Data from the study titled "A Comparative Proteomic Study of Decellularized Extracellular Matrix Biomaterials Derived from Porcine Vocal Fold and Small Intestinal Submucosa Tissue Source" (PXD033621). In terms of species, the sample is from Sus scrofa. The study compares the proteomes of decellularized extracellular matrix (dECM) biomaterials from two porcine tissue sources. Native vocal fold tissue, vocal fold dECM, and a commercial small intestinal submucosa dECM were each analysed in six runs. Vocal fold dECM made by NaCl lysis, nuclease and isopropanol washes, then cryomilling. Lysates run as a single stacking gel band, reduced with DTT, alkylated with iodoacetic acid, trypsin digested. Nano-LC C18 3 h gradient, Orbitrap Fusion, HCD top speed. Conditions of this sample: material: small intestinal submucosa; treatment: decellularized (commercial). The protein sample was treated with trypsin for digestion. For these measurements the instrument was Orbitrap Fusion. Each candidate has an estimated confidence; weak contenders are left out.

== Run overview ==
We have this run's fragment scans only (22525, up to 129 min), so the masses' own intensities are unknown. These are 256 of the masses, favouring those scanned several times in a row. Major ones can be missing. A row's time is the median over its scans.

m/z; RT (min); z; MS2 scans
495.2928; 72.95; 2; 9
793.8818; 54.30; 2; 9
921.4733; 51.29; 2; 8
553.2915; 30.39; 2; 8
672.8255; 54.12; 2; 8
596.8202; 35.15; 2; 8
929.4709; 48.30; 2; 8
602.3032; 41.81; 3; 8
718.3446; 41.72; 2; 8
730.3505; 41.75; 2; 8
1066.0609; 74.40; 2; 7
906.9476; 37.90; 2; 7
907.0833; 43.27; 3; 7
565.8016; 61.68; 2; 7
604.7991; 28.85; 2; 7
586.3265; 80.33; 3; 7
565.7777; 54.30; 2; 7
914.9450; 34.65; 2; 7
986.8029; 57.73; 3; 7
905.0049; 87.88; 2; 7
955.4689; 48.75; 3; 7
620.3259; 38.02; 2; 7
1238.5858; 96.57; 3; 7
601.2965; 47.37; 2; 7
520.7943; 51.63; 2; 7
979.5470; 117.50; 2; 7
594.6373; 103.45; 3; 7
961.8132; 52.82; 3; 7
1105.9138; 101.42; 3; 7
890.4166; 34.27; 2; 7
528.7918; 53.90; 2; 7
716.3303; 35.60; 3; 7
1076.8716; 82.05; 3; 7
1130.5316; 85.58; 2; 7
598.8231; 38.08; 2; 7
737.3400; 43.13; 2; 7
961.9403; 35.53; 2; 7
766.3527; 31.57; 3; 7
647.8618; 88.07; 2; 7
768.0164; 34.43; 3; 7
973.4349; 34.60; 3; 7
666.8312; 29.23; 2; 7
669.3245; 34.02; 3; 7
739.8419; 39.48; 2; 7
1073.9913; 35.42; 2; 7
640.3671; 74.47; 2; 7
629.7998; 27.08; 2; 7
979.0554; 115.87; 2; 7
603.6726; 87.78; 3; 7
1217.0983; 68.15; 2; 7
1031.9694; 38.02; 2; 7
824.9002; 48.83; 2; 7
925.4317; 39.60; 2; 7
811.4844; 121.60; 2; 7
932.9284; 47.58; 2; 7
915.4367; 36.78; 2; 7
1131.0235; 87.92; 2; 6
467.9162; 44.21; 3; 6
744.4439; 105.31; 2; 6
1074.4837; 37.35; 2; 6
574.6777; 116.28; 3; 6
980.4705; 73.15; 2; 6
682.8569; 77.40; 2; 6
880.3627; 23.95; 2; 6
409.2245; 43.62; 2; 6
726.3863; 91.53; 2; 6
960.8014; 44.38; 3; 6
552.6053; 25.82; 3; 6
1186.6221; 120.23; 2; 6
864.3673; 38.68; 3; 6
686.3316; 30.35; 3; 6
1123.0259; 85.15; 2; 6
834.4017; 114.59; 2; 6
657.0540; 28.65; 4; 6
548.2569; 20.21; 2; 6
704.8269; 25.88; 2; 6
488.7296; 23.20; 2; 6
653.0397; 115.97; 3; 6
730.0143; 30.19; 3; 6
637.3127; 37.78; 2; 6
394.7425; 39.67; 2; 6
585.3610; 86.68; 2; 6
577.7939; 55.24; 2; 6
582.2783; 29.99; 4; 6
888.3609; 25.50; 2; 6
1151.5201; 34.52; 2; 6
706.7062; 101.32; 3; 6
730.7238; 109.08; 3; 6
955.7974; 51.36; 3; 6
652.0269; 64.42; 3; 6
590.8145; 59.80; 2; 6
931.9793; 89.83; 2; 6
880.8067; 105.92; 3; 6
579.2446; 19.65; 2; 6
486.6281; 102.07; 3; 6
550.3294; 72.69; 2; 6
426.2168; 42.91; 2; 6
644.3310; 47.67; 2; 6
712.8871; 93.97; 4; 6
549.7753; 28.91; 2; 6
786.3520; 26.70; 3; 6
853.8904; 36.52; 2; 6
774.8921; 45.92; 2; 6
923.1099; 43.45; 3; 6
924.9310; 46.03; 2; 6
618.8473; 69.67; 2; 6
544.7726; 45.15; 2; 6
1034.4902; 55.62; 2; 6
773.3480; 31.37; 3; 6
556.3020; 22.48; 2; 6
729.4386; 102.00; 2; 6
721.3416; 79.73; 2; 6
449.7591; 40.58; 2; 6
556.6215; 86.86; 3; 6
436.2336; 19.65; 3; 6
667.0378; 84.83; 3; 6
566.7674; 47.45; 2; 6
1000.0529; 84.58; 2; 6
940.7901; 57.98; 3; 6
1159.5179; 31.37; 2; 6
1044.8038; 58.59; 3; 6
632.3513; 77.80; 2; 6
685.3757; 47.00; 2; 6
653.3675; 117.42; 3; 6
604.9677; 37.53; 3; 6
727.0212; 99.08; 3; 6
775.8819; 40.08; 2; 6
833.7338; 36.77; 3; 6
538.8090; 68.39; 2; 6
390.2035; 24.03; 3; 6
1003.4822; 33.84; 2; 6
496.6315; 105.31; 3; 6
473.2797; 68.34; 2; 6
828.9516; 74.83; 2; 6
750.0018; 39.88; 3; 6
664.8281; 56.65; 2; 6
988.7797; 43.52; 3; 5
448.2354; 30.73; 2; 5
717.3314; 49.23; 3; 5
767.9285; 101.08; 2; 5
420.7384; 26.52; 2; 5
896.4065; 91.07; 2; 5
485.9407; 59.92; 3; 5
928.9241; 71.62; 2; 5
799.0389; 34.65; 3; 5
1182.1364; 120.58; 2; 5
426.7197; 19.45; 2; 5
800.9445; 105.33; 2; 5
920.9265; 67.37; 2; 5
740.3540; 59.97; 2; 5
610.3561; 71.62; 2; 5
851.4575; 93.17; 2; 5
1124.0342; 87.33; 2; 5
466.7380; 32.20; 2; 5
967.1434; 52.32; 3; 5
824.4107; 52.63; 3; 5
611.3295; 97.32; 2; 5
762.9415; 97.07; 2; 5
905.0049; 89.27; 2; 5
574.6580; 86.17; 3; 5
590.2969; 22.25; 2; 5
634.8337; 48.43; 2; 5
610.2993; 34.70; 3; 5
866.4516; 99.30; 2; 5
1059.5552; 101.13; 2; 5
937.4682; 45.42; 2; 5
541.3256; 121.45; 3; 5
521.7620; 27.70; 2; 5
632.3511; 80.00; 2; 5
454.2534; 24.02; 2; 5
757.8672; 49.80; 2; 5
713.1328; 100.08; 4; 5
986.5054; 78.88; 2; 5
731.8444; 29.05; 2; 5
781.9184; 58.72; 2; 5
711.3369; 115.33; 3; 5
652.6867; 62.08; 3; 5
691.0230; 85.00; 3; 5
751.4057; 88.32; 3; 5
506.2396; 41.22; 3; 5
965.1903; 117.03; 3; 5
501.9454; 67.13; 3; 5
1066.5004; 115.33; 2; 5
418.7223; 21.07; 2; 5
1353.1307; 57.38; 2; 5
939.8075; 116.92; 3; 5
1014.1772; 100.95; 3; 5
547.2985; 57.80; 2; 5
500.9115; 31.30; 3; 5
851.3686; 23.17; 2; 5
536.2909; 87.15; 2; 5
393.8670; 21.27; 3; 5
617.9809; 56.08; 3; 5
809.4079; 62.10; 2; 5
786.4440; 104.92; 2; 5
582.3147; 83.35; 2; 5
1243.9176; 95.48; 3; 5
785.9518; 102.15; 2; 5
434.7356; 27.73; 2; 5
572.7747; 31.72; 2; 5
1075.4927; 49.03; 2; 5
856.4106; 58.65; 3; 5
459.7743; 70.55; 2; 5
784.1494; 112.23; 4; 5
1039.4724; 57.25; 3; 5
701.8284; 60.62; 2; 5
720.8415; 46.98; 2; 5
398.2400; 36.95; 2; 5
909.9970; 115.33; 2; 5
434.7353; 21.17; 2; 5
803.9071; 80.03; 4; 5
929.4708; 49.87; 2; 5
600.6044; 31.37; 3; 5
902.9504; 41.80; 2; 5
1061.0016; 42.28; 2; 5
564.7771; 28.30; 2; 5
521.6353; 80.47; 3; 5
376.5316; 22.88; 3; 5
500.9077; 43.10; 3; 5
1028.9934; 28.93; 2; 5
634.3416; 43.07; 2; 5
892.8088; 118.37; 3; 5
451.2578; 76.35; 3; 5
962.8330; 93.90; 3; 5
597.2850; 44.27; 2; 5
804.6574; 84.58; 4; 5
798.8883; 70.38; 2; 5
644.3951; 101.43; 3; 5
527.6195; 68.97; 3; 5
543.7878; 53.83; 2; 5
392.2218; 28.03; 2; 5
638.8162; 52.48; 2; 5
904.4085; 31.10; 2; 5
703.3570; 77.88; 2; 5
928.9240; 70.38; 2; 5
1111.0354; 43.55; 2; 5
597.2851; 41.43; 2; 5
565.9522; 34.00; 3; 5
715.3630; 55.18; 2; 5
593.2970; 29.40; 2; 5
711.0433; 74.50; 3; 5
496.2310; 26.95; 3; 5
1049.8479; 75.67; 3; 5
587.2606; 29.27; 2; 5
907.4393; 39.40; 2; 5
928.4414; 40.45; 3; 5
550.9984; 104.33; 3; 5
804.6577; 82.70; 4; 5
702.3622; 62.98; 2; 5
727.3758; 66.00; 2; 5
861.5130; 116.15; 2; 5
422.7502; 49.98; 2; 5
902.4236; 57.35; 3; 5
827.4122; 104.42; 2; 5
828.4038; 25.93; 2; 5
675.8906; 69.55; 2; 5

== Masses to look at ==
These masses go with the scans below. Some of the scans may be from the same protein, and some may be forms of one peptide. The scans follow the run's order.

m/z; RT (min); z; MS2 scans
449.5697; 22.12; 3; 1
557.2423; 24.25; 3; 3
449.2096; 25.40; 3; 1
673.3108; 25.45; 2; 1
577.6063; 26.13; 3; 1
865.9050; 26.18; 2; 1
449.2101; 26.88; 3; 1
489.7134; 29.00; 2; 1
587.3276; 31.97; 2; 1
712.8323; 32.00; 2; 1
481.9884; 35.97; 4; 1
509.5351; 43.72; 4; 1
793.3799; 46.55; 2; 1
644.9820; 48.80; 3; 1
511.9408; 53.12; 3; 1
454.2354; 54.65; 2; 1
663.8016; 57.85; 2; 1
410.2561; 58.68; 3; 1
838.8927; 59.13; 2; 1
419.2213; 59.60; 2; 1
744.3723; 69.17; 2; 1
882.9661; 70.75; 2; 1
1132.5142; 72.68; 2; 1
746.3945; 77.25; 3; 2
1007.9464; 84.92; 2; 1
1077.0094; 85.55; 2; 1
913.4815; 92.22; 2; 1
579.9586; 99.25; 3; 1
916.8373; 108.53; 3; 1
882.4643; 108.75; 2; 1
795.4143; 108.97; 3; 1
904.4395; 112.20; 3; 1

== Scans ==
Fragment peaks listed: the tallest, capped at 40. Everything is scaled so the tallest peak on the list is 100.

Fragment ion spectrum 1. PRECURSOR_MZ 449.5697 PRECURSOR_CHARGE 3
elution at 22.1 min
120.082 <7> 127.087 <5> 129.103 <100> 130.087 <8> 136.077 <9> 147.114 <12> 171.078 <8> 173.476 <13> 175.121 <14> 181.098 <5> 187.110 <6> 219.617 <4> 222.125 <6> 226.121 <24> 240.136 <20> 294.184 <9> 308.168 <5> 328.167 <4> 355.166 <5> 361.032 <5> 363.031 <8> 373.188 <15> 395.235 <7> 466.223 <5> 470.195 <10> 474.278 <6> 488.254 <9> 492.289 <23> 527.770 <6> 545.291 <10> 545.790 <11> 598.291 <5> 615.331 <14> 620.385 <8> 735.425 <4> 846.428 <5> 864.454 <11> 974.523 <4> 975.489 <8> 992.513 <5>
Fragment assignments:
- imm. F, 120.08
- y1-H2O, 129.10
- y1-NH3, 130.09
- y1, 147.11
- b2-H2O, 240.14
- y2, 294.18
- b6-H2O^2+, 355.17
- y3, 395.24
- PQED internal, 470.20
- y4-H2O, 474.28
- y8-NH3^2+, 488.25
- y4, 492.29
- y9^2+, 545.29
- y9^2+ iso1, 545.79
- PQEDK internal, 598.29
- y5, 620.39
- y7, 864.45
- y8-NH3, 975.49
- y8, 992.51
Best hit: EKPQEDKPTFK (99%)
Protein: Caldesmon 1 (CALD1, A0A8D0S0Y4)

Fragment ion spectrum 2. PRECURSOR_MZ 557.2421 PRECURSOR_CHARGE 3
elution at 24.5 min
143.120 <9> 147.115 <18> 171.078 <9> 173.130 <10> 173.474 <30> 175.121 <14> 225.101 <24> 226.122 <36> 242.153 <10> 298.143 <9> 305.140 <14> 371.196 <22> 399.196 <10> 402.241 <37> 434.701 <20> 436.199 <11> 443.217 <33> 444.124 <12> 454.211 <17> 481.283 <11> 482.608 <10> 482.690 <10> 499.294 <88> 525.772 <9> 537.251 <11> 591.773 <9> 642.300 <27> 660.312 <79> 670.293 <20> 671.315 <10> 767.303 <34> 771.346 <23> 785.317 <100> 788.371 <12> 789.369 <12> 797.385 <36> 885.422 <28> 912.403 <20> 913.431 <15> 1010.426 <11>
Fragment assignments:
- y1, 147.12
- b2, 225.10
- PQ internal, 226.12
- y4, 402.24
- y8-NH3^2+, 434.70
- b4-H2O, 436.20
- y8^2+, 443.22
- b4, 454.21
- y5-H2O, 481.28
- y5, 499.29
- b5-H2O, 537.25
- y6-H2O, 642.30
- y6, 660.31
- b6, 670.29
- b7-H2O, 767.30
- y7-NH3, 771.35
- b7, 785.32
- y7, 788.37
- y7 iso1, 789.37
- y8, 885.42
- b9, 1010.43
Best hit: HSQTTDDPQC(cm)PPGTK (99%)
Protein: Collagen type IV alpha 1 chain (COL4A1, A0A8D1P524)

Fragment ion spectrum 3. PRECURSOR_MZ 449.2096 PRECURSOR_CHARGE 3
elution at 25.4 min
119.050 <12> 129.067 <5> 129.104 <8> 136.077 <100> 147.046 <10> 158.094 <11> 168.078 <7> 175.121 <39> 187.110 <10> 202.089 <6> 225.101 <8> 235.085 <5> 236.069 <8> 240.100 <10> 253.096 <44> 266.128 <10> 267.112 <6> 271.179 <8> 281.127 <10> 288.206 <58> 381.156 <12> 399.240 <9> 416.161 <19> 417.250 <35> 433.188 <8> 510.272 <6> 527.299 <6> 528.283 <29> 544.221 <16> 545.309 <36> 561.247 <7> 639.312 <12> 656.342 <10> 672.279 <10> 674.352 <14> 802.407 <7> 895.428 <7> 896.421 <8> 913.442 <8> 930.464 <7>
Fragment assignments:
- imm. Y, 136.08
- y1-NH3, 158.09
- y1, 175.12
- DH-CO internal, 225.10
- DH internal, 253.10
- HQ internal, 266.13
- y2-NH3, 271.18
- y2, 288.21
- DHQ internal, 381.16
- y3-H2O, 399.24
- b3, 416.16
- y3, 417.25
- y4-H2O, 527.30
- y4-NH3, 528.28
- b4, 544.22
- y4, 545.31
- y5-H2O, 656.34
- b5, 672.28
- y5, 674.35
- y6, 802.41
- y7-NH3, 913.44
Best hit: YDHQQEQELR (99%)
Protein: Calponin-1 (CNN1, Q08092)

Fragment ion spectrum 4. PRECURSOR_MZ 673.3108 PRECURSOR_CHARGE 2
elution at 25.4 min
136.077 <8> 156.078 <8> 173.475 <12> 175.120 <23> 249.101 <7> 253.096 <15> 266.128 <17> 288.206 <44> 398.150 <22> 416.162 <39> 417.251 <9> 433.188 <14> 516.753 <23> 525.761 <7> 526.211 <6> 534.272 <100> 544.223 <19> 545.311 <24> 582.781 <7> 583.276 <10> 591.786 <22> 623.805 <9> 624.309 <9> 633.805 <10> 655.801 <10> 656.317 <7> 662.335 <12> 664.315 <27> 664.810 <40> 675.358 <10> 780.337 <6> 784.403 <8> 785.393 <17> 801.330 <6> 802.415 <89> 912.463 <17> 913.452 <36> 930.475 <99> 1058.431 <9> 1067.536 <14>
Same neutral mass as scan 3, in a different charge state and at about the same time. The peaks in common include that scan's b3, b4, y1, y2, y3, y4 and y6.
Fragment assignments:
- imm. Y, 136.08
- y1, 175.12
- DH internal, 253.10
- HQ internal, 266.13
- y2, 288.21
- b3-H2O, 398.15
- b3, 416.16
- y3, 417.25
- y8-NH3^2+, 525.76
- b4-H2O, 526.21
- y8^2+, 534.27
- b4, 544.22
- y4, 545.31
- y9-H2O^2+, 582.78
- y9-NH3^2+, 583.28
- y9^2+, 591.79
- prec-H2O^2+, 664.32
- prec-NH3^2+, 664.81
- y6-H2O, 784.40
- y6-NH3, 785.39
- b6, 801.33
- y6, 802.42
- y7-H2O, 912.46
- y7-NH3, 913.45
- y7, 930.48
- b8, 1058.43
- y8, 1067.54
Best hit: YDHQQEQELR (99%)
Protein: Calponin-1 (CNN1, Q08092)

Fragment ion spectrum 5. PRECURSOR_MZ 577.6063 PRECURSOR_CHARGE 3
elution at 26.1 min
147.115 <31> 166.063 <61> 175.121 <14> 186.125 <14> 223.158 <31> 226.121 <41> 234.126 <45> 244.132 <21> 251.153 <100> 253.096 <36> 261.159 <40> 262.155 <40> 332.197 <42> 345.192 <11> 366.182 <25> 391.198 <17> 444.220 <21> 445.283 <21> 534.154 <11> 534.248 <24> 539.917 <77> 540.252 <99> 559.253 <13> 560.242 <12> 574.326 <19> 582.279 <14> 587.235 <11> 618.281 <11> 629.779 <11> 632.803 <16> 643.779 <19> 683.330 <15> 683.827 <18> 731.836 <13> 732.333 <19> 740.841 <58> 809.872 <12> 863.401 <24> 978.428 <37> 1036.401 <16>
Fragment assignments:
- y1, 147.12
- GK internal, 186.13
- a2, 223.16
- y2-NH3, 244.13
- b2, 251.15
- HD internal, 253.10
- y2, 261.16
- y3, 332.20
- b3, 366.18
- y4, 445.28
- DC(cm)QE internal, 534.15
- y14^3+, 539.92
- y14^3+ iso1, 540.25
- y5, 574.33
- y10^2+, 582.28
- y11^2+, 632.80
- b11^2+, 643.78
- y12^2+, 683.33
- y12^2+ iso1, 683.83
- y13-H2O^2+, 731.84
- y13-NH3^2+, 732.33
- y13^2+, 740.84
- y7, 863.40
- y8, 978.43
Best hit: IHDTTGKDC(cm)QEIANK (99%)
Protein: Fibrinogen gamma chain (FGG, A0A8D1JIK3)

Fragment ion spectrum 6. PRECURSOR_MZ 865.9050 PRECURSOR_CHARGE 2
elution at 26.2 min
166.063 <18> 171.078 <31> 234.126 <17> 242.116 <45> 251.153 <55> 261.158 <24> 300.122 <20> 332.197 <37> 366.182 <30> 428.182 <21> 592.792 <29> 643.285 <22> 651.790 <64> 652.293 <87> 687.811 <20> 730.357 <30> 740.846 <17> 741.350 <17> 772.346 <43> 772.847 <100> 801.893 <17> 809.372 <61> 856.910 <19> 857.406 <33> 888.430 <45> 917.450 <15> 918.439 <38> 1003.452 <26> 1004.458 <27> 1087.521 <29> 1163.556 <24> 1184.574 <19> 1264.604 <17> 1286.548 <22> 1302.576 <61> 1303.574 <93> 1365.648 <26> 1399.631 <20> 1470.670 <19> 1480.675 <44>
Same neutral mass as scan 5, in a different charge state and at about the same time. Shared peaks include scan 5's b2, b3, y2, y3 and y13^2+.
Fragment assignments:
- b2, 251.15
- y2, 261.16
- y3, 332.20
- b3, 366.18
- y13^2+, 740.85
- y13^2+ iso1, 741.35
- y14^2+, 809.37
- prec-H2O^2+, 856.91
- prec-NH3^2+, 857.41
- y10, 1163.56
- y11, 1264.60
- b11, 1286.55
- y12, 1365.65
- b12, 1399.63
- b13, 1470.67
- y13, 1480.68
Best hit: IHDTTGKDC(cm)QEIANK (99%)
Protein: Fibrinogen gamma chain (FGG, A0A8D1JIK3)

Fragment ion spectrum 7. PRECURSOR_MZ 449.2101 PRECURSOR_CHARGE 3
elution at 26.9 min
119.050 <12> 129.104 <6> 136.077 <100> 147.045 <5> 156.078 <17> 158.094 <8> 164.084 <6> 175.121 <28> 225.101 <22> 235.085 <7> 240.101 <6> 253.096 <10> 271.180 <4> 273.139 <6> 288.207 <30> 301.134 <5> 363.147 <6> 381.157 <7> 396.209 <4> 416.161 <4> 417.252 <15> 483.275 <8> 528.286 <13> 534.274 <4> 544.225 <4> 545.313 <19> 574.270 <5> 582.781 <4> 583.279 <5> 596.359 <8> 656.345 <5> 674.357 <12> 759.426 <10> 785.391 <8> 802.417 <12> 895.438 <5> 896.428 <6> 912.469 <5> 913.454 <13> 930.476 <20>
The same neutral mass as scan 4, at another charge. The peaks in common include that scan's b4, y1, y2, y3, y4, y6, y7 and y8^2+.
Fragment assignments:
- imm. Y, 136.08
- y1-NH3, 158.09
- y1, 175.12
- DH-CO internal, 225.10
- DH internal, 253.10
- y2-NH3, 271.18
- y2, 288.21
- DHQ internal, 381.16
- b3, 416.16
- y3, 417.25
- y4-NH3, 528.29
- y8^2+, 534.27
- b4, 544.23
- y4, 545.31
- y9-H2O^2+, 582.78
- y9-NH3^2+, 583.28
- y5-H2O, 656.35
- y5, 674.36
- y6-NH3, 785.39
- y6, 802.42
- y7-H2O, 912.47
- y7-NH3, 913.45
- y7, 930.48
Best hit: YDHQQEQELR (99%)
Protein: Calponin-1 (CNN1, Q08092)

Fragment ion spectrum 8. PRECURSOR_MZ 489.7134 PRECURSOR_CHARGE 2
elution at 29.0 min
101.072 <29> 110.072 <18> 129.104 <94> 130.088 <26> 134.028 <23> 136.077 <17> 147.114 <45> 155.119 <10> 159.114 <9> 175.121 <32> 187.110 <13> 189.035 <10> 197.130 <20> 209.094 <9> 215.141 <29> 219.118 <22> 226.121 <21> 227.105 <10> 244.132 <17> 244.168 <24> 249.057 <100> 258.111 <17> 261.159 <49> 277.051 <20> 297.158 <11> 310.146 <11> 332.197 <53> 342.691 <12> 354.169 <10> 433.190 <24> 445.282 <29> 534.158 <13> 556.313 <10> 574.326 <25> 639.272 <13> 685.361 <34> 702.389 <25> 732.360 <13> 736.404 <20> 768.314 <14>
Against scan 6, this peptide measures about 752.38 Da lighter. Recurring here: that scan's y2 and y3. Shifted by that mass: scan 6's b11 to 534.16 (b4 here).
Fragment assignments:
- imm. Q, 101.07
- y1-H2O, 129.10
- y1-NH3, 130.09
- y1, 147.11
- y2-NH3, 244.13
- a2, 249.06
- QE internal, 258.11
- y2, 261.16
- b2, 277.05
- y3, 332.20
- y6-H2O^2+, 342.69
- y4, 445.28
- b4, 534.16
- y5-H2O, 556.31
- y5, 574.33
- y6-NH3, 685.36
- y6, 702.39
Best hit: DC(cm)QEIANK (99%)
Protein: Fibrinogen gamma chain (FGG, A0A8D1JIK3)

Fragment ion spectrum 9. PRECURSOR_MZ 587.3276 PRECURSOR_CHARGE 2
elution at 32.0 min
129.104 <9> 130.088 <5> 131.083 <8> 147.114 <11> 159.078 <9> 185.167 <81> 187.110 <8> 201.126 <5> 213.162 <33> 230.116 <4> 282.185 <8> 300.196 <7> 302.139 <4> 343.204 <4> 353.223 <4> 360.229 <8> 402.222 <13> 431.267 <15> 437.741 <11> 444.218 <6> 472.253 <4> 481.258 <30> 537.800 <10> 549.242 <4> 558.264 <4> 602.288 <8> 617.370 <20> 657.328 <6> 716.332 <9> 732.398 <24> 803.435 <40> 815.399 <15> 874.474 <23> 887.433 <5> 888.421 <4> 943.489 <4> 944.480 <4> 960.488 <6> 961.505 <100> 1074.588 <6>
Fragment assignments:
- y1-H2O, 129.10
- y1-NH3, 130.09
- SA-CO internal, 131.08
- y1, 147.11
- SA internal, 159.08
- a2, 185.17
- LS internal, 201.13
- b2, 213.16
- SAA internal, 230.12
- b3-H2O, 282.19
- b3, 300.20
- DK(cm) internal, 302.14
- y3-NH3, 343.20
- b4-H2O, 353.22
- y3, 360.23
- y7^2+, 402.22
- y4, 431.27
- y8^2+, 437.74
- AADK(cm) internal, 444.22
- y9-H2O^2+, 472.25
- y9^2+, 481.26
- y10^2+, 537.80
- y5, 617.37
- y6, 732.40
- y7, 803.44
- y8, 874.47
- y9-H2O, 943.49
- y9-NH3, 944.48
- y9, 961.51
- y10, 1074.59
Best hit: VLSAADK(cm)ANVK (75%); alternatively another sequence or form (25%)
Protein: Hemoglobin subunit alpha (HBA, P01965) (or a close relative), if the peptide is right

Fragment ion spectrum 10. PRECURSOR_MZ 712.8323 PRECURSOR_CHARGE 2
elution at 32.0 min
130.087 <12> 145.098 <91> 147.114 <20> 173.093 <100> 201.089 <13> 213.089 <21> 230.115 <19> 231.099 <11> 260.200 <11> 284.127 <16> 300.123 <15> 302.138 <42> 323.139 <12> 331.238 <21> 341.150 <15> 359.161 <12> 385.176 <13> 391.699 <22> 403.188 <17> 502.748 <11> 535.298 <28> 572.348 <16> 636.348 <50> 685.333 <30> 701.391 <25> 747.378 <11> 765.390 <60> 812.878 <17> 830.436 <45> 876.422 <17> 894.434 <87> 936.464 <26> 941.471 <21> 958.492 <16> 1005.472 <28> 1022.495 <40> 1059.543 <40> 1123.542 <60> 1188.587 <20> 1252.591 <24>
Fragment assignments:
- y1-NH3, 130.09
- a2, 145.10
- y1, 147.11
- b2, 173.09
- AE internal, 201.09
- ET-H2O internal, 213.09
- TQ internal, 230.12
- ET internal, 231.10
- y2, 260.20
- b3-H2O, 284.13
- b3, 302.14
- y3, 331.24
- ETQ-H2O internal, 341.15
- ETQ internal, 359.16
- b4-H2O, 385.18
- b4, 403.19
- y9-H2O^2+, 502.75
- y5, 535.30
- y6-CH4SO, 572.35
- y6, 636.35
- y7-CH4SO, 701.39
- y7-H2O, 747.38
- y7, 765.39
- y8-CH4SO, 830.44
- y8-H2O, 876.42
- y8, 894.43
- y9-CH4SO, 958.49
- y9-NH3, 1005.47
- y9, 1022.50
- y10-CH4SO, 1059.54
- y10, 1123.54
- y11-CH4SO, 1188.59
- y11, 1252.59
Best hit: TAETQEETGM(ox)ALK (99%)
Protein: Caldesmon 1 (CALD1, A0A8D0S0Y4)

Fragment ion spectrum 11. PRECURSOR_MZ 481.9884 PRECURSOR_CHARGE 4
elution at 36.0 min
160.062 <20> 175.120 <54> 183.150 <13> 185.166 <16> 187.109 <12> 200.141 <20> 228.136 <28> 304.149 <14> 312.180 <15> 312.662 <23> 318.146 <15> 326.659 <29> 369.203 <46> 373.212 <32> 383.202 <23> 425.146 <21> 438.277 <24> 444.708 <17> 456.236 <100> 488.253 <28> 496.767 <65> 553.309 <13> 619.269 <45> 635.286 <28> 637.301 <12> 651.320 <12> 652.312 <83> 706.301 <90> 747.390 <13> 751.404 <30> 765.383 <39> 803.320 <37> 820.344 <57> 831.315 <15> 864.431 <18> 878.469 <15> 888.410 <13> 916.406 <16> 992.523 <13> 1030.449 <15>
Fragment assignments:
- y1, 175.12
- IN-CO internal, 200.14
- IN internal, 228.14
- y2, 312.18
- b6-NH3^2+, 318.15
- b6^2+, 326.66
- y3, 369.20
- b7^2+, 383.20
- DDGH internal, 425.15
- y4, 456.24
- b9-NH3^2+, 488.25
- b9^2+, 496.77
- b10^2+, 553.31
- y5, 619.27
- b6-NH3, 635.29
- b6, 652.31
- y6, 706.30
- b7-H2O, 747.39
- y7-NH3, 803.32
- y7, 820.34
- y8-NH3, 916.41
- b9, 992.52
- y9-NH3, 1030.45
Best hit: KVDDGHIININSM(diox)SGHR (90%)
Protein: Dehydrogenase/reductase SDR family member 11 (DHRS11, F1S1B9)

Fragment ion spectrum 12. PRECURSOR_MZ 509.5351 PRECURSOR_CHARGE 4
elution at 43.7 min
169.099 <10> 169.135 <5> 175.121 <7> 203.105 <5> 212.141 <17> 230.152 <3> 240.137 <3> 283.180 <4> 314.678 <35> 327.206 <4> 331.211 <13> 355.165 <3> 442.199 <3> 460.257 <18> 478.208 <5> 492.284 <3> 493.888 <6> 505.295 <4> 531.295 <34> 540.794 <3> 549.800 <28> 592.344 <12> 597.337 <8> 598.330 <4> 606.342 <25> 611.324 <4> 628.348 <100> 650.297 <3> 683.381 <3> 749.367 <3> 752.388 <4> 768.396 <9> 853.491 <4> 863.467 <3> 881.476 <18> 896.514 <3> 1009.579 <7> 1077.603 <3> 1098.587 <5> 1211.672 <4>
Fragment assignments:
- PA internal, 169.10
- y1, 175.12
- b2, 203.11
- TK-H2O internal, 212.14
- TK internal, 230.15
- PAA internal, 240.14
- y6^2+, 314.68
- TKP internal, 327.21
- y3, 331.21
- PAEG internal, 355.17
- PAASD internal, 442.20
- y4, 460.26
- b10^2+, 492.28
- y5, 531.30
- b11-H2O^2+, 540.79
- b11^2+, 549.80
- b12-H2O^2+, 597.34
- b12^2+, 606.34
- y6-NH3, 611.32
- y6, 628.35
- b18^2+, 881.48
- b11, 1098.59
- b12, 1211.67
Best hit: TTKPTKPAASDLPVPAEGVR (99%)
Protein: Caldesmon 1 (CALD1, A0A8D0S0Y4)

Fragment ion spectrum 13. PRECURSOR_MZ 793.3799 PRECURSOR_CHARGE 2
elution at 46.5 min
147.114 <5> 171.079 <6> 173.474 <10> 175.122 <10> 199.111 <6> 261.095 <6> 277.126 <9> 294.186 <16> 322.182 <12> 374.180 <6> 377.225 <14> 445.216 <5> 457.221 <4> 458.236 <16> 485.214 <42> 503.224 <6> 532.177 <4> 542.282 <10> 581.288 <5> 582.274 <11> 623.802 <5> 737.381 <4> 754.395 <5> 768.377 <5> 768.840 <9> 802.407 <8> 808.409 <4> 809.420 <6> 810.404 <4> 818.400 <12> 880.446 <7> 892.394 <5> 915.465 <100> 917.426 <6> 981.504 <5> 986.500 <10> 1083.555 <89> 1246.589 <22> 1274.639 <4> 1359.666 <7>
Fragment assignments:
- y1, 175.12
- a2, 199.11
- M(diox)P internal, 261.10
- IM(diox) internal, 277.13
- b3-H2O, 322.18
- PIM(diox) internal, 374.18
- IM(diox)PA internal, 445.22
- y8^2+, 458.24
- b4-H2O, 485.21
- b4, 503.22
- y10^2+, 542.28
- y11^2+, 623.80
- y8, 915.47
- y9, 986.50
- y10, 1083.56
- y11, 1246.59
- y12, 1359.67
Best hit: EPIM(diox)PAPGQEETVR (90%)
Protein: Zyxin (LPP, I3LUY1)

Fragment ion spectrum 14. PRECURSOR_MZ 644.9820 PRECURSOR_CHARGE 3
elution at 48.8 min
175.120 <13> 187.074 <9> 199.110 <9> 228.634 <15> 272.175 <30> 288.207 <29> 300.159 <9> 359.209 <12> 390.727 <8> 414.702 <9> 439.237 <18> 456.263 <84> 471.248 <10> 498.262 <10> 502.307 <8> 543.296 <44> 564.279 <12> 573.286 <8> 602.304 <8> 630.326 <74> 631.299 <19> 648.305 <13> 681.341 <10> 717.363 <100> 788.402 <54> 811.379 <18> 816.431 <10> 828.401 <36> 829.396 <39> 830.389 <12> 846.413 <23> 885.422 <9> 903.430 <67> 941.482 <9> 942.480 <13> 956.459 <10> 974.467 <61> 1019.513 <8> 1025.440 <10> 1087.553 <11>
Fragment assignments:
- y1, 175.12
- AD internal, 187.07
- PT internal, 199.11
- y4^2+, 228.63
- IAD internal, 300.16
- y3, 359.21
- b7-H2O^2+, 414.70
- y4-NH3, 439.24
- y4, 456.26
- b8-H2O^2+, 471.25
- PTIAD internal, 498.26
- y5, 543.30
- b10-H2O^2+, 564.28
- b10^2+, 573.29
- y17^3+, 602.30
- y6, 630.33
- b5, 648.31
- y7, 717.36
- y8, 788.40
- b7-H2O, 828.40
- y16-NH3^2+, 830.39
- b7, 846.41
- y9-H2O, 885.42
- y9, 903.43
- b8-H2O, 941.48
- y10-H2O, 956.46
- y10, 974.47
- y11, 1087.55
Best hit: QKEFDPTIADASSSPPSR (99%)
Protein: Caldesmon 1 (CALD1, A0A8D0S0Y4)

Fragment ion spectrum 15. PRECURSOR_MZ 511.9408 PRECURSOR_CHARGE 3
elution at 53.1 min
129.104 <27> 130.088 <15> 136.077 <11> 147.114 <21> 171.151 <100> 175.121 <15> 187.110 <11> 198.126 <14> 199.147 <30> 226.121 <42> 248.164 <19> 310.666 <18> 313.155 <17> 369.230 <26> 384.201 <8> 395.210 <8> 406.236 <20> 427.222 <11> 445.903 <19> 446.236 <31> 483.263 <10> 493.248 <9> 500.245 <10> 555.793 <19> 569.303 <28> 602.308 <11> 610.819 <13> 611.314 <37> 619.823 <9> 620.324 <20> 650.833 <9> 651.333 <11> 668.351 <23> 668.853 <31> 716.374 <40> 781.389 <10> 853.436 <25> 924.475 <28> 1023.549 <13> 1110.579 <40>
Fragment assignments:
- y1-H2O, 129.10
- y1-NH3, 130.09
- imm. Y, 136.08
- y1, 147.11
- a2, 171.15
- SV internal, 187.11
- PQ-CO internal, 198.13
- b2, 199.15
- PQ internal, 226.12
- y2, 248.16
- PQS internal, 313.16
- SVAH internal, 395.21
- y4, 406.24
- y7^2+, 427.22
- y12^3+, 445.90
- PQSVA internal, 483.26
- y10^2+, 555.79
- y5, 569.30
- y11-H2O^2+, 610.82
- y11-NH3^2+, 611.31
- y11^2+, 619.82
- PQSVAH internal, 620.32
- y12^2+, 668.35
- y12^2+ iso1, 668.85
- y6, 716.37
- y7, 853.44
- y8, 924.48
- y9, 1023.55
- y10, 1110.58
Best hit: VVPQSVAHFYSATK (99%)
Protein: Dehydrogenase/reductase SDR family member 11 (DHRS11, F1S1B9)

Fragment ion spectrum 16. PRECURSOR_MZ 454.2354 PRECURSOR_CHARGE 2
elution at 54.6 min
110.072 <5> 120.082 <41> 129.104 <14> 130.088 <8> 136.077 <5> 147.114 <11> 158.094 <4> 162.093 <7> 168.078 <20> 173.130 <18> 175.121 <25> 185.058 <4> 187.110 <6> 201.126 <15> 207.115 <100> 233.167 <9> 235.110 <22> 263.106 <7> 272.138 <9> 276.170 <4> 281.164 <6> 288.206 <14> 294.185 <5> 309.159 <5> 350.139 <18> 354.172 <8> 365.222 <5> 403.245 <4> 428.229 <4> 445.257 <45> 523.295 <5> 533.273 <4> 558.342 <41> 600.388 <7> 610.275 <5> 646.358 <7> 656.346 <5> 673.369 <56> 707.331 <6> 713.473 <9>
Fragment assignments:
- imm. F, 120.08
- y1-NH3, 158.09
- y1, 175.12
- a2, 207.12
- b2, 235.11
- FD internal, 263.11
- y2-NH3, 272.14
- b3, 350.14
- y4-NH3, 428.23
- y4, 445.26
- y5, 558.34
- y6-NH3, 656.35
- y6, 673.37
Best hit: SFDIGVNR (98%)
Protein: Glycerophosphocholine cholinephosphodiesterase ENPP6 (ENPP6, Q58D68)

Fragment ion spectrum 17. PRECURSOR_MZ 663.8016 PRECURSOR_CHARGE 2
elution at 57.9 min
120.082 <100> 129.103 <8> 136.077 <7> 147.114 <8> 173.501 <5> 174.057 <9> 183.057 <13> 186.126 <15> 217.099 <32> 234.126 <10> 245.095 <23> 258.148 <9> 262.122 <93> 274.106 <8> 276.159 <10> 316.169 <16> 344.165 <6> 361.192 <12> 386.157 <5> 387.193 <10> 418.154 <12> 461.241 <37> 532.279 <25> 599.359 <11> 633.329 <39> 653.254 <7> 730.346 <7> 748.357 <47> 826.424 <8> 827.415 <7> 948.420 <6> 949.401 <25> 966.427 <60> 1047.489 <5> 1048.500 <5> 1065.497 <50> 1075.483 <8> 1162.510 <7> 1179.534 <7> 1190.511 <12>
Fragment assignments:
- imm. F, 120.08
- y1-H2O, 129.10
- y1, 147.11
- a2, 234.13
- b2-NH3, 245.10
- y2-H2O, 258.15
- b2, 262.12
- y2, 276.16
- b3-NH3, 344.17
- b3, 361.19
- y3-NH3, 387.19
- y4, 461.24
- y5, 532.28
- y6, 633.33
- y7-H2O, 730.35
- y7, 748.36
- y8-H2O, 948.42
- y8-NH3, 949.40
- y8, 966.43
- y9-H2O, 1047.49
- y9-H2O iso1, 1048.50
- y9, 1065.50
- y10-NH3, 1162.51
- y10, 1179.53
Best hit: FNVW(diox)DTAGQEK (90%)
Protein: GTP-binding nuclear protein Ran (RAN, A0A8D0UQQ6)

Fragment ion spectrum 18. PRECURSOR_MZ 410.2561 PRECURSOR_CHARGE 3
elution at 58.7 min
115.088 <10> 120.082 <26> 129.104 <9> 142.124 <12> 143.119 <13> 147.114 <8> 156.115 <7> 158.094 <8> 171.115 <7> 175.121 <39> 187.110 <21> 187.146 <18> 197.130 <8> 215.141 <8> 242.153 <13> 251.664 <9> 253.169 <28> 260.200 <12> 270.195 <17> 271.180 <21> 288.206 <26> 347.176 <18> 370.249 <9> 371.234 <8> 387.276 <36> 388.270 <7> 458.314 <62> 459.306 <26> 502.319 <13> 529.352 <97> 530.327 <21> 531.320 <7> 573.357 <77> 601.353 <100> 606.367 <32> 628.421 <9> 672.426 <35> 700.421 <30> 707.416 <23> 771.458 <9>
Fragment assignments:
- AV-CO internal, 143.12
- y1-NH3, 158.09
- AV internal, 171.12
- y1, 175.12
- AVA internal, 242.15
- b2-NH3, 253.17
- b2, 270.20
- y2-NH3, 271.18
- y2, 288.21
- y3-NH3, 370.25
- y3, 387.28
- y4, 458.31
- y5, 529.35
- a5, 573.36
- b5, 601.35
- y6, 628.42
- a6, 672.43
- b6, 700.42
- b7, 771.46
Best hit: IRPYAVAAVLR (99%)
Protein: Phenylalanine--tRNA ligase beta subunit (FARSB, A0A8D0RCC4)

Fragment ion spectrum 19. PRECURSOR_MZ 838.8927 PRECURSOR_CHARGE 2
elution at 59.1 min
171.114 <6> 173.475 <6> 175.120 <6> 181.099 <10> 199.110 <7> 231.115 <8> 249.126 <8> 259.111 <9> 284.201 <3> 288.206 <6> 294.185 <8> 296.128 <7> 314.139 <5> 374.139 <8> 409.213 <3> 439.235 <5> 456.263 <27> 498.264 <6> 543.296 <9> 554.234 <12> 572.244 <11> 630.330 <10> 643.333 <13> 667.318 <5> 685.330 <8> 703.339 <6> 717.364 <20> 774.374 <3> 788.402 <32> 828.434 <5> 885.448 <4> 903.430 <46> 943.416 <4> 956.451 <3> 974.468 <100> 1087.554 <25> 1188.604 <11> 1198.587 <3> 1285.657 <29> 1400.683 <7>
Compared with scan 14, the neutral mass is about 256.15 Da lighter. The peaks in common include that scan's y4, y5, y6, y7, y8, y9, y10 and y11.
Fragment assignments:
- PT-CO internal, 171.11
- y1, 175.12
- PT-H2O internal, 181.10
- PT internal, 199.11
- a2, 249.13
- b2-H2O, 259.11
- DPT-H2O internal, 296.13
- DPT internal, 314.14
- b3-H2O, 374.14
- y4-NH3, 439.24
- y4, 456.26
- PTIAD internal, 498.26
- y5, 543.30
- b5-H2O, 572.24
- y6, 630.33
- y13^2+, 643.33
- b6-H2O, 685.33
- b6, 703.34
- y7, 717.36
- b7, 774.37
- y8, 788.40
- y9, 903.43
- y10-H2O, 956.45
- y10, 974.47
- y11, 1087.55
- y12, 1188.60
- y13, 1285.66
- y14, 1400.68
Best hit: EFDPTIADASSSPPSR (99%)
Protein: Caldesmon 1 (CALD1, A0A8D0S0Y4)

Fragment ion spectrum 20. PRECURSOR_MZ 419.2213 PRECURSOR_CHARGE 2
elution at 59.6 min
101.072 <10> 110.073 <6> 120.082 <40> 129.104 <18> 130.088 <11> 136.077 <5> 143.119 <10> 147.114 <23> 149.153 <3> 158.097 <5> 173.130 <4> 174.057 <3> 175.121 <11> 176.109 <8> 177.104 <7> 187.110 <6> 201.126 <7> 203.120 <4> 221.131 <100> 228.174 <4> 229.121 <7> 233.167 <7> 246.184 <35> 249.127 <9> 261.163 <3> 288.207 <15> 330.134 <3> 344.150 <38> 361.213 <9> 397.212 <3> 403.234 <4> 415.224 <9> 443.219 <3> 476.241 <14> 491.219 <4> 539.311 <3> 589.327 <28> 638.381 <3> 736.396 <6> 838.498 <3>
Fragment assignments:
- imm. F, 120.08
- y1-H2O, 129.10
- y1-NH3, 130.09
- y1, 147.11
- LD-CO internal, 201.13
- a2, 221.13
- y2-H2O, 228.17
- LD internal, 229.12
- FL-CO internal, 233.17
- y2, 246.18
- b2, 249.13
- FL internal, 261.16
- DDV internal, 330.13
- LDD internal, 344.15
- y3, 361.21
- LDDV internal, 443.22
- y4, 476.24
- FLDD internal, 491.22
- y5, 589.33
- y6, 736.40
Best hit: TFLDDVK (99%)
Protein: Complement component C9 (C9, A0A8D1TYD7)

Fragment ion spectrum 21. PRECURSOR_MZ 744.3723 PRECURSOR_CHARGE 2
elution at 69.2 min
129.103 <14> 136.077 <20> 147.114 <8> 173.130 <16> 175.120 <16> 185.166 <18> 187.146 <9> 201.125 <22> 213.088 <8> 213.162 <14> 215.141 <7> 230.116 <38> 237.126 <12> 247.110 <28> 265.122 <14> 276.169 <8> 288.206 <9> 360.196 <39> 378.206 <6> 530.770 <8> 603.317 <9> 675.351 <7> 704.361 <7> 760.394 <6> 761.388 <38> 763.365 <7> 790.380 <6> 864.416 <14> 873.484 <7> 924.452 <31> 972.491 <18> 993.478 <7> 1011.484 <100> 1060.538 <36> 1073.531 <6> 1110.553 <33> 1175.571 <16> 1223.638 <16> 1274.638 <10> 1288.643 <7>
Fragment assignments:
- imm. Y, 136.08
- y1, 175.12
- LV-CO internal, 185.17
- TL-CO internal, 187.15
- LV internal, 213.16
- TL internal, 215.14
- a2, 237.13
- b2-H2O, 247.11
- b2, 265.12
- b3-H2O, 360.20
- b3, 378.21
- y5, 603.32
- y6, 704.36
- y7, 761.39
- y8, 924.45
- y9-H2O, 993.48
- y9, 1011.48
- y10, 1110.55
- y11, 1223.64
Best hit: YTLVSYGTGELER (99%)
Protein: Synaptopodin-2 (SYNPO2, A0A4X1V8J5)
Probable co-eluting peptide: TVLDPVTGDLSDTR (2+, m/z 744.88): b2 201.13, y2 276.17, y7 763.37, y8 864.42, y10 1060.54, y11 1175.57, y12 1288.64

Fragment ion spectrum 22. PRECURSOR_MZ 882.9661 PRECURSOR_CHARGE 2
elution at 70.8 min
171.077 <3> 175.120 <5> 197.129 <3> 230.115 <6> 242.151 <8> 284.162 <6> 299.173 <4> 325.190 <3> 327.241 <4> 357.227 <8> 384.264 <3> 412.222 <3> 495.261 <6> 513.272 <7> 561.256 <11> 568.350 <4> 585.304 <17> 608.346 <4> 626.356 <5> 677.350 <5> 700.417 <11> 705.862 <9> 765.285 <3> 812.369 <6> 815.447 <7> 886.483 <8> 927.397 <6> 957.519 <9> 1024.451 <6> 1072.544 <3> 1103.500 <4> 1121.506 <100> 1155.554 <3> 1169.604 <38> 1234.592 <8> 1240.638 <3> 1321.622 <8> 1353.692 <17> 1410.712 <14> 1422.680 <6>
Fragment assignments:
- GP(ox) internal, 171.08
- y1, 175.12
- b3, 242.15
- LGP(ox) internal, 284.16
- AGLG internal, 299.17
- y13^2+, 585.30
- y15^2+, 677.35
- y8, 700.42
- y16^2+, 705.86
- y9, 815.45
- y10, 886.48
- y11, 957.52
- y12, 1072.54
- y13, 1169.60
- y14, 1240.64
- y15, 1353.69
- y16, 1410.71
Best hit: LAGLGP(ox)APDAADGGLAGAVR (90%)
Protein: Cytoskeleton-associated protein 4 (A0A480YZR2)

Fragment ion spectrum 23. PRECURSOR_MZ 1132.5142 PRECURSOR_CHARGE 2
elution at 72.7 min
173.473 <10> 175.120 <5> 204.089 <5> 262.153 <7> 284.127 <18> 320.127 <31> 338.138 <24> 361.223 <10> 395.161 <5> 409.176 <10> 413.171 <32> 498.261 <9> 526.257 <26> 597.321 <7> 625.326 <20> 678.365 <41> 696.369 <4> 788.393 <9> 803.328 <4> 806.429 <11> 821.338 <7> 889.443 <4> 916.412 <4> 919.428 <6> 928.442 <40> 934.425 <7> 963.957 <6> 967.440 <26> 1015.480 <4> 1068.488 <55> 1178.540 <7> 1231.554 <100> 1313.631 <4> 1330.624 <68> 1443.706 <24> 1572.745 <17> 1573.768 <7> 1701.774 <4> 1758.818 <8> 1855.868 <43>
Fragment assignments:
- y1, 175.12
- y2, 262.15
- PGE internal, 284.13
- b3-H2O, 320.13
- b3, 338.14
- y3, 361.22
- b4, 409.18
- PGEE internal, 413.17
- PGEEI internal, 526.26
- PGEEIV internal, 625.33
- y6, 678.37
- b8-H2O, 803.33
- y7, 806.43
- b8, 821.34
- b9-H2O, 916.41
- y16-H2O^2+, 919.43
- y16^2+, 928.44
- b9, 934.43
- y17^2+, 963.96
- y8, 967.44
- b10-H2O, 1015.48
- y9, 1068.49
- b11-H2O, 1178.54
- y10, 1231.55
- y11, 1330.62
- y12, 1443.71
- y13, 1572.75
- y15, 1758.82
- y16, 1855.87
Best hit: SSYAPGEEIVYTC(cm)QPGYVSR (99%)
Protein: Beta-2-glycoprotein 1 (APOH, A0A8D1VIU0)

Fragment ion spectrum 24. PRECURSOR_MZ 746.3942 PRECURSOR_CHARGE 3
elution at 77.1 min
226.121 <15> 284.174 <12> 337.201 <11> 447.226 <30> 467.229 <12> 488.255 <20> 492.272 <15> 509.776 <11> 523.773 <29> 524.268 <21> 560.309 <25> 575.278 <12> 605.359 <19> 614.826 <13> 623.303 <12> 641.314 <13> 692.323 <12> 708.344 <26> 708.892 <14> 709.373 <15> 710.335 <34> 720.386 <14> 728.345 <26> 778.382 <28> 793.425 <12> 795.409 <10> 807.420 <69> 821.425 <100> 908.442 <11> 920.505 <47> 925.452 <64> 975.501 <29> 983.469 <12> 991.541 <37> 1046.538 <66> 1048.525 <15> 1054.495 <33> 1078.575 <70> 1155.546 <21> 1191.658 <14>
Fragment assignments:
- PGA internal, 226.12
- y2, 284.17
- y3-H2O, 337.20
- b10^2+, 488.26
- y4, 492.27
- b11^2+, 523.77
- y5, 605.36
- b13-H2O^2+, 614.83
- b7, 708.34
- y14^2+, 708.89
- y6, 720.39
- a8, 793.43
- y7, 807.42
- b8, 821.43
- y8, 920.51
- b10, 975.50
- y9, 991.54
- b11, 1046.54
- y10, 1078.58
- y11, 1191.66
Best hit: AVGHLDDLPGALSALSDLHAHK (99%)
Protein: Hemoglobin subunit alpha (HBA, P01965) (or a close relative)

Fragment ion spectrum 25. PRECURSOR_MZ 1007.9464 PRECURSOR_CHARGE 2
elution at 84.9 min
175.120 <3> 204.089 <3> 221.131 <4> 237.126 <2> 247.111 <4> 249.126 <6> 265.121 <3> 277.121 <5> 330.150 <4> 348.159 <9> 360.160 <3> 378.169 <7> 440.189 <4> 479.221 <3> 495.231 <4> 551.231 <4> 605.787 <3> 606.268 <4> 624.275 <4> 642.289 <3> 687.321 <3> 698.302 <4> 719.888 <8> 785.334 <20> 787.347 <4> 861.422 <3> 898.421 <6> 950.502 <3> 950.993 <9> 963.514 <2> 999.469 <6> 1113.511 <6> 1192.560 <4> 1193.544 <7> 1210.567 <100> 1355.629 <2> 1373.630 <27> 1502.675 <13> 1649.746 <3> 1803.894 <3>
Fragment assignments:
- y1, 175.12
- TF-CO internal, 221.13
- a2, 237.13
- b2-H2O, 247.11
- TF internal, 249.13
- b2, 265.12
- FE internal, 277.12
- b3-H2O, 348.16
- TFE-H2O internal, 360.16
- TFE internal, 378.17
- FEY internal, 440.19
- TTFE internal, 479.22
- b4-H2O, 495.23
- y4, 551.23
- y10^2+, 605.79
- b5-H2O, 624.28
- b5, 642.29
- y11^2+, 687.32
- y5, 698.30
- y6, 785.33
- b6-H2O, 787.35
- y7, 898.42
- y8, 999.47
- y9, 1113.51
- y10-H2O, 1192.56
- y10-NH3, 1193.54
- y10, 1210.57
- y11-H2O, 1355.63
- y11, 1373.63
- y12, 1502.68
- y13, 1649.75
Best hit: YTTFEYPNTISFTC(cm)NR (99%)
Protein: Beta-2-glycoprotein 1 (APOH, A0A8D1VIU0)

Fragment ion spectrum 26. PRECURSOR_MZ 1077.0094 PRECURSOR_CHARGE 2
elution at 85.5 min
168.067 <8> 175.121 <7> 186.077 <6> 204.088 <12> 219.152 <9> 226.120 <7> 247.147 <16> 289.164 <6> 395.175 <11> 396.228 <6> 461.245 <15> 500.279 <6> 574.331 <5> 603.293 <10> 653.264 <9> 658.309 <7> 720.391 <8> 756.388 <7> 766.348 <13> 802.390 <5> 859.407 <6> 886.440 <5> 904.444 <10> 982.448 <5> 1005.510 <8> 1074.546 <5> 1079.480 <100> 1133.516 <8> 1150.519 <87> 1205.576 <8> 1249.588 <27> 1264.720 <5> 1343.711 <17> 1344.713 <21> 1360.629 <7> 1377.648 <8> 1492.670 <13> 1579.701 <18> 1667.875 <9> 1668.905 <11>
Fragment assignments:
- y1, 175.12
- a2, 219.15
- b2, 247.15
- y3, 395.18
- QVAP internal, 396.23
- b4, 461.25
- b5, 574.33
- y5, 653.26
- y6, 766.35
- b8-H2O, 886.44
- b8, 904.44
- y9, 1079.48
- y10, 1150.52
- y11, 1249.59
- y12-NH3, 1360.63
- y12, 1377.65
- y13, 1492.67
- y14, 1579.70
Best hit: FVVDLSDQVAPTDIEEGM(diox)R (90%)
Protein: 26S proteasome regulatory subunit 7 (PSMC2, A0A8D0VT21)

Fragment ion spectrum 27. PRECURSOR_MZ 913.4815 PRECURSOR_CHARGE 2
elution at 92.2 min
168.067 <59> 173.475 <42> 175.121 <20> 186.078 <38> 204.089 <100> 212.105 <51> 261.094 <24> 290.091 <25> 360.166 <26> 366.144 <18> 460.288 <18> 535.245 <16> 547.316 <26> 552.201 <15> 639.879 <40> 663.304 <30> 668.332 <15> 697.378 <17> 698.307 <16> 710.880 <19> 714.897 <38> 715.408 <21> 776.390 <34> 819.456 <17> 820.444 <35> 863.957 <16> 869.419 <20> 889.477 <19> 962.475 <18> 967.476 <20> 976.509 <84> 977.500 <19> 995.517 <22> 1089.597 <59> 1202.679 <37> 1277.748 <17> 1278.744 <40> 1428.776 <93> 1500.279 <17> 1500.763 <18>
Fragment assignments:
- y5, 535.25
- y6, 663.30
- y13^2+, 714.90
- y7, 776.39
- y15^2+, 820.44
- y16^2+, 863.96
- y8, 889.48
- y9, 976.51
- y10, 1089.60
- y11, 1202.68
- y13, 1428.78
Best hit: VSPNPELLSLLQN(deam)SEGK (90%)
Protein: Synaptopodin-2 (SYNPO2, A0A4X1V8J5)

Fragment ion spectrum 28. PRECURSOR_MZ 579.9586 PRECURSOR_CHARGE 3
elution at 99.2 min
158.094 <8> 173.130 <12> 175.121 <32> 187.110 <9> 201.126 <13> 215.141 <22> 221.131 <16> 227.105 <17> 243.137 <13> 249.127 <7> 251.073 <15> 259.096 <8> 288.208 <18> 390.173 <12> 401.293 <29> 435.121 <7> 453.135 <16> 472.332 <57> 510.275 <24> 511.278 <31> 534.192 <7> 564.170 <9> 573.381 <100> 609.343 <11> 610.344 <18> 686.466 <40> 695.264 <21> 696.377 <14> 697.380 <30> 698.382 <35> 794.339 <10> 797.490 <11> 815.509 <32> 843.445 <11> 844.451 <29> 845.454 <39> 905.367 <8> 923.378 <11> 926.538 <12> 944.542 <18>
Fragment assignments:
- y1-NH3, 158.09
- y1, 175.12
- a2, 215.14
- b2, 243.14
- SM(diox) internal, 251.07
- EE internal, 259.10
- y2, 288.21
- y3, 401.29
- SM(diox)SD internal, 453.14
- y4, 472.33
- y5, 573.38
- y6, 686.47
- b6, 695.26
- b7, 794.34
- y7, 815.51
- b8-H2O, 905.37
- b8, 923.38
- y8-H2O, 926.54
Best hit: LESM(diox)SDVEELTALLR (85%); alternatively another sequence or form (15%)
Protein: Smoothelin (A0A8D0QDF3)

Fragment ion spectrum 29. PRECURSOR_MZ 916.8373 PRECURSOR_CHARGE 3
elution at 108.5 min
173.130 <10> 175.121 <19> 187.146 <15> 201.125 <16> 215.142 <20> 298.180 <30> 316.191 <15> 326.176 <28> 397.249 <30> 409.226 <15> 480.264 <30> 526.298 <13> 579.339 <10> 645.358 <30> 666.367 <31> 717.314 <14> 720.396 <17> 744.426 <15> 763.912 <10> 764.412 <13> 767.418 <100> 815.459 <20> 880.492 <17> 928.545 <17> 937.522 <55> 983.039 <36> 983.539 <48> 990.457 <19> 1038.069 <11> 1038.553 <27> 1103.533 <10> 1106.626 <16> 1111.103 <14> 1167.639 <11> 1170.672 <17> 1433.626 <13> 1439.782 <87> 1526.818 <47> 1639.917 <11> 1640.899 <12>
Fragment assignments:
- TV-CO internal, 173.13
- y1, 175.12
- a2, 187.15
- TV internal, 201.13
- b2, 215.14
- b3-H2O, 298.18
- b3, 316.19
- PDL internal, 326.18
- b4-H2O, 397.25
- y5, 645.36
- y13^2+, 720.40
- y6, 744.43
- y14^2+, 763.91
- y14^2+ iso1, 764.41
- y7, 815.46
- y8, 928.55
- y18^2+, 983.04
- y18^2+ iso1, 983.54
- y19-H2O^2+, 1038.07
- y19-NH3^2+, 1038.55
- y21^2+, 1111.10
- y22^2+, 1167.64
- y10, 1170.67
- y13, 1439.78
- y14, 1526.82
- y15, 1639.92
Best hit: TLTVLGAQPDLLSPGDLELAVGHLYR (99%)
Protein: MMS19 nucleotide excision repair protein (A0A8D1EHB5)

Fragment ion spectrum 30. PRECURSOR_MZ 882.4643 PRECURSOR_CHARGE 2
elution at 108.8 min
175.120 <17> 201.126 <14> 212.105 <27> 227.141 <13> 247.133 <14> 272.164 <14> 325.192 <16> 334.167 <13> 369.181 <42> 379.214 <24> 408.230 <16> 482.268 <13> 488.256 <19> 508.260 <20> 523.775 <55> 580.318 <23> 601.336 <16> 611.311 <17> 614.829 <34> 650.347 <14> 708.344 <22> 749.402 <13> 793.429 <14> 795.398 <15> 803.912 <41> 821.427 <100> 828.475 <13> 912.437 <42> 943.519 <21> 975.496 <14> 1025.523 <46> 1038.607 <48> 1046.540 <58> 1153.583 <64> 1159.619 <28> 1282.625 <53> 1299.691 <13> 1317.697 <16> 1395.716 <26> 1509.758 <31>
Compared with scan 24, the neutral mass is about 473.25 Da lighter. The peaks in common include scan 24's b7, b8, b10, b10^2+, b11 and b11^2+. Moved by the same mass: scan 24's y6 to 247.13 (y2 here), y7 to 334.17 (y3 here).
Fragment assignments:
- LS internal, 201.13
- y2, 247.13
- ALS internal, 272.16
- y3, 334.17
- b10^2+, 488.26
- b11^2+, 523.78
- b12^2+, 580.32
- b13-H2O^2+, 614.83
- b14-H2O^2+, 650.35
- b7, 708.34
- a8, 793.43
- b8, 821.43
- y10, 943.52
- b10, 975.50
- y11-H2O, 1038.61
- b11, 1046.54
- b12, 1159.62
- b14-H2O, 1299.69
- b14, 1317.70
Best hit: AVGHLDDLPGALSALSDL (90%)
Protein: Hemoglobin subunit alpha (HBA, P01965) (or a close relative)

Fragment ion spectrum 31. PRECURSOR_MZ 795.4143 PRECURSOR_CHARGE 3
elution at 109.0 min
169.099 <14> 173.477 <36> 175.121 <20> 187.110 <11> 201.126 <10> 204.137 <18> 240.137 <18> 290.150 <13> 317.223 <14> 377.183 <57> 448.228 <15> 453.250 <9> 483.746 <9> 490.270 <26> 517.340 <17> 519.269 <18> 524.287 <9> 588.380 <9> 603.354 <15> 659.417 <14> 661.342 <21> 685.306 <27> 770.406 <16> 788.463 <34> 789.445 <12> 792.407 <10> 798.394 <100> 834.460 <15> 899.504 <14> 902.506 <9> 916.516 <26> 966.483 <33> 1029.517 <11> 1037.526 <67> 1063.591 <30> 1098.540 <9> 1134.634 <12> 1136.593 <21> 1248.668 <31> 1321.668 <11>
Fragment assignments:
- PA internal, 169.10
- y2-NH3, 187.11
- SL internal, 201.13
- y2, 204.14
- PAA internal, 240.14
- y3, 317.22
- b8^2+, 448.23
- PAAVN internal, 453.25
- b9^2+, 483.75
- y5, 517.34
- b10^2+, 519.27
- PAAVNA internal, 524.29
- y6, 588.38
- y7, 659.42
- b13^2+, 661.34
- b6, 685.31
- y8, 788.46
- b7, 798.39
- y9-NH3, 899.50
- y9, 916.52
- b9, 966.48
- b10, 1037.53
- y10, 1063.59
- y11, 1134.63
- b11, 1136.59
- y12, 1248.67
- b13, 1321.67
Best hit: HLVM(diox)GDIPAAVNAFQEAASLLGK (85%); alternatively another sequence or form (15%)
Protein: Nuclear autoantigenic sperm protein (NASP, A0A5G2QJ28)

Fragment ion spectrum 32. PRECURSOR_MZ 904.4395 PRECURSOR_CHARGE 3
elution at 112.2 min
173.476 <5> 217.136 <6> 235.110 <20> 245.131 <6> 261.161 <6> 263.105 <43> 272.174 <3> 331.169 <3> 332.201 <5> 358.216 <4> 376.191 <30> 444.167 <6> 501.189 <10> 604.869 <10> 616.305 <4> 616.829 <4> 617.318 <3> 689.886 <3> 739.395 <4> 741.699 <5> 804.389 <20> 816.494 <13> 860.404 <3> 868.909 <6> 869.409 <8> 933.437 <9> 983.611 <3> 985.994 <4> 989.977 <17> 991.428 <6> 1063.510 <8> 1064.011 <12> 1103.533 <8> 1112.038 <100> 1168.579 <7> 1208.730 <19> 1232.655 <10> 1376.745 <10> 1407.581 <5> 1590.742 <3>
Fragment assignments:
- PF-CO internal, 217.14
- a2, 235.11
- PF internal, 245.13
- FL internal, 261.16
- b2, 263.11
- y2, 272.17
- LPF internal, 358.22
- b3, 376.19
- PFLEE internal, 616.31
- y10^2+, 616.83
- y13^2+, 804.39
- y6, 816.49
- y14-NH3^2+, 860.40
- y14^2+, 868.91
- y14^2+ iso1, 869.41
- y15^2+, 933.44
- y16^2+, 989.98
- y17^2+, 1063.51
- y17^2+ iso1, 1064.01
- y18-NH3^2+, 1103.53
- y18^2+, 1112.04
- y19^2+, 1168.58
- y10, 1232.66
- y13-NH3, 1590.74
Best hit: DFLLPFLEEP(ox)M(ox)DTEADLQFRPR (75%); alternatively another sequence or form (25%)
Protein: 26S proteasome non-ATPase regulatory subunit 3 (PSMD3, A0A4X1UAW4), if the peptide is right

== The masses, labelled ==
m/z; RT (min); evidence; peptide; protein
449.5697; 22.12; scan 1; EKPQEDKPTFK; CALD1
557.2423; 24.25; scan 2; HSQTTDDPQC(cm)PPGTK; COL4A1
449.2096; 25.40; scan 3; YDHQQEQELR; CNN1
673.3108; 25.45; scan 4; YDHQQEQELR; CNN1
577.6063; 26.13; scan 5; IHDTTGKDC(cm)QEIANK; FGG
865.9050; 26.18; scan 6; IHDTTGKDC(cm)QEIANK; FGG
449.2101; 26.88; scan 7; YDHQQEQELR; CNN1
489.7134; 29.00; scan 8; DC(cm)QEIANK; FGG
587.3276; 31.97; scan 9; VLSAADK(cm)ANVK (uncertain); HBA (or a close relative), if the peptide is right
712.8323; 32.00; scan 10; TAETQEETGM(ox)ALK; CALD1
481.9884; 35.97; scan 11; KVDDGHIININSM(diox)SGHR; DHRS11
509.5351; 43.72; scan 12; TTKPTKPAASDLPVPAEGVR; CALD1
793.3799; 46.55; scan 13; EPIM(diox)PAPGQEETVR; LPP
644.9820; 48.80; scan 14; QKEFDPTIADASSSPPSR; CALD1
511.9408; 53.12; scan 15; VVPQSVAHFYSATK; DHRS11
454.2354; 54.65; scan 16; SFDIGVNR; ENPP6
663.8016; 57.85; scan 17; FNVW(diox)DTAGQEK; RAN
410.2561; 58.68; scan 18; IRPYAVAAVLR; FARSB
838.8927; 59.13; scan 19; EFDPTIADASSSPPSR; CALD1
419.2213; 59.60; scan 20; TFLDDVK; Complement component C9 (A0A8D1TYD7)
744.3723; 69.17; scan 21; YTLVSYGTGELER; SYNPO2
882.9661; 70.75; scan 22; LAGLGP(ox)APDAADGGLAGAVR; Cytoskeleton-associated protein 4 (A0A480YZR2)
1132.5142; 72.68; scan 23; SSYAPGEEIVYTC(cm)QPGYVSR; APOH
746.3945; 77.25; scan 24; AVGHLDDLPGALSALSDLHAHK; HBA (or a close relative)
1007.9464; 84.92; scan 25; YTTFEYPNTISFTC(cm)NR; APOH
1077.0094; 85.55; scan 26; FVVDLSDQVAPTDIEEGM(diox)R; PSMC2
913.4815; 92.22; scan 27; VSPNPELLSLLQN(deam)SEGK; SYNPO2
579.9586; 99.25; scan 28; LESM(diox)SDVEELTALLR; Smoothelin (A0A8D0QDF3)
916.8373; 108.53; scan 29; TLTVLGAQPDLLSPGDLELAVGHLYR; MMS19 nucleotide excision repair protein (A0A8D1EHB5)
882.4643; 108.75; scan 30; AVGHLDDLPGALSALSDL; HBA (or a close relative)
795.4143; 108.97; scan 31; HLVM(diox)GDIPAAVNAFQEAASLLGK; NASP
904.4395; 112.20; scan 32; DFLLPFLEEP(ox)M(ox)DTEADLQFRPR (uncertain); PSMD3, if the peptide is right

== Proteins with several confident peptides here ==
- Scans 1, 10, 12, 14 and 19: 5 peptides of Caldesmon 1 (CALD1, A0A8D0S0Y4). These scans cover residues 188-205, 286-298, 529-539 and 769-788 of its 871 residues.
- Scans 5, 6 and 8: 2 peptides of Fibrinogen gamma chain (FGG, A0A8D1JIK3). These scans cover residues 172-186 of its 454 residues.
- Scans 11 and 15: 2 peptides of Dehydrogenase/reductase SDR family member 11 (DHRS11, F1S1B9). These scans cover residues 210-240 of its 396 residues.
- Scans 21 and 27: 2 peptides of Synaptopodin-2 (SYNPO2, A0A4X1V8J5). These scans cover residues 403-415 and 701-717 of its 1261 residues.
- Scans 23 and 25: 2 peptides of Beta-2-glycoprotein 1 (APOH, A0A8D1VIU0). These scans cover residues 39-58 and 97-112 of its 345 residues.
- Scans 24 and 30: 2 peptides of Hemoglobin subunit alpha (HBA, P01965). These scans cover residues 69-90 of its 141 residues. Scan 9 may belong here too.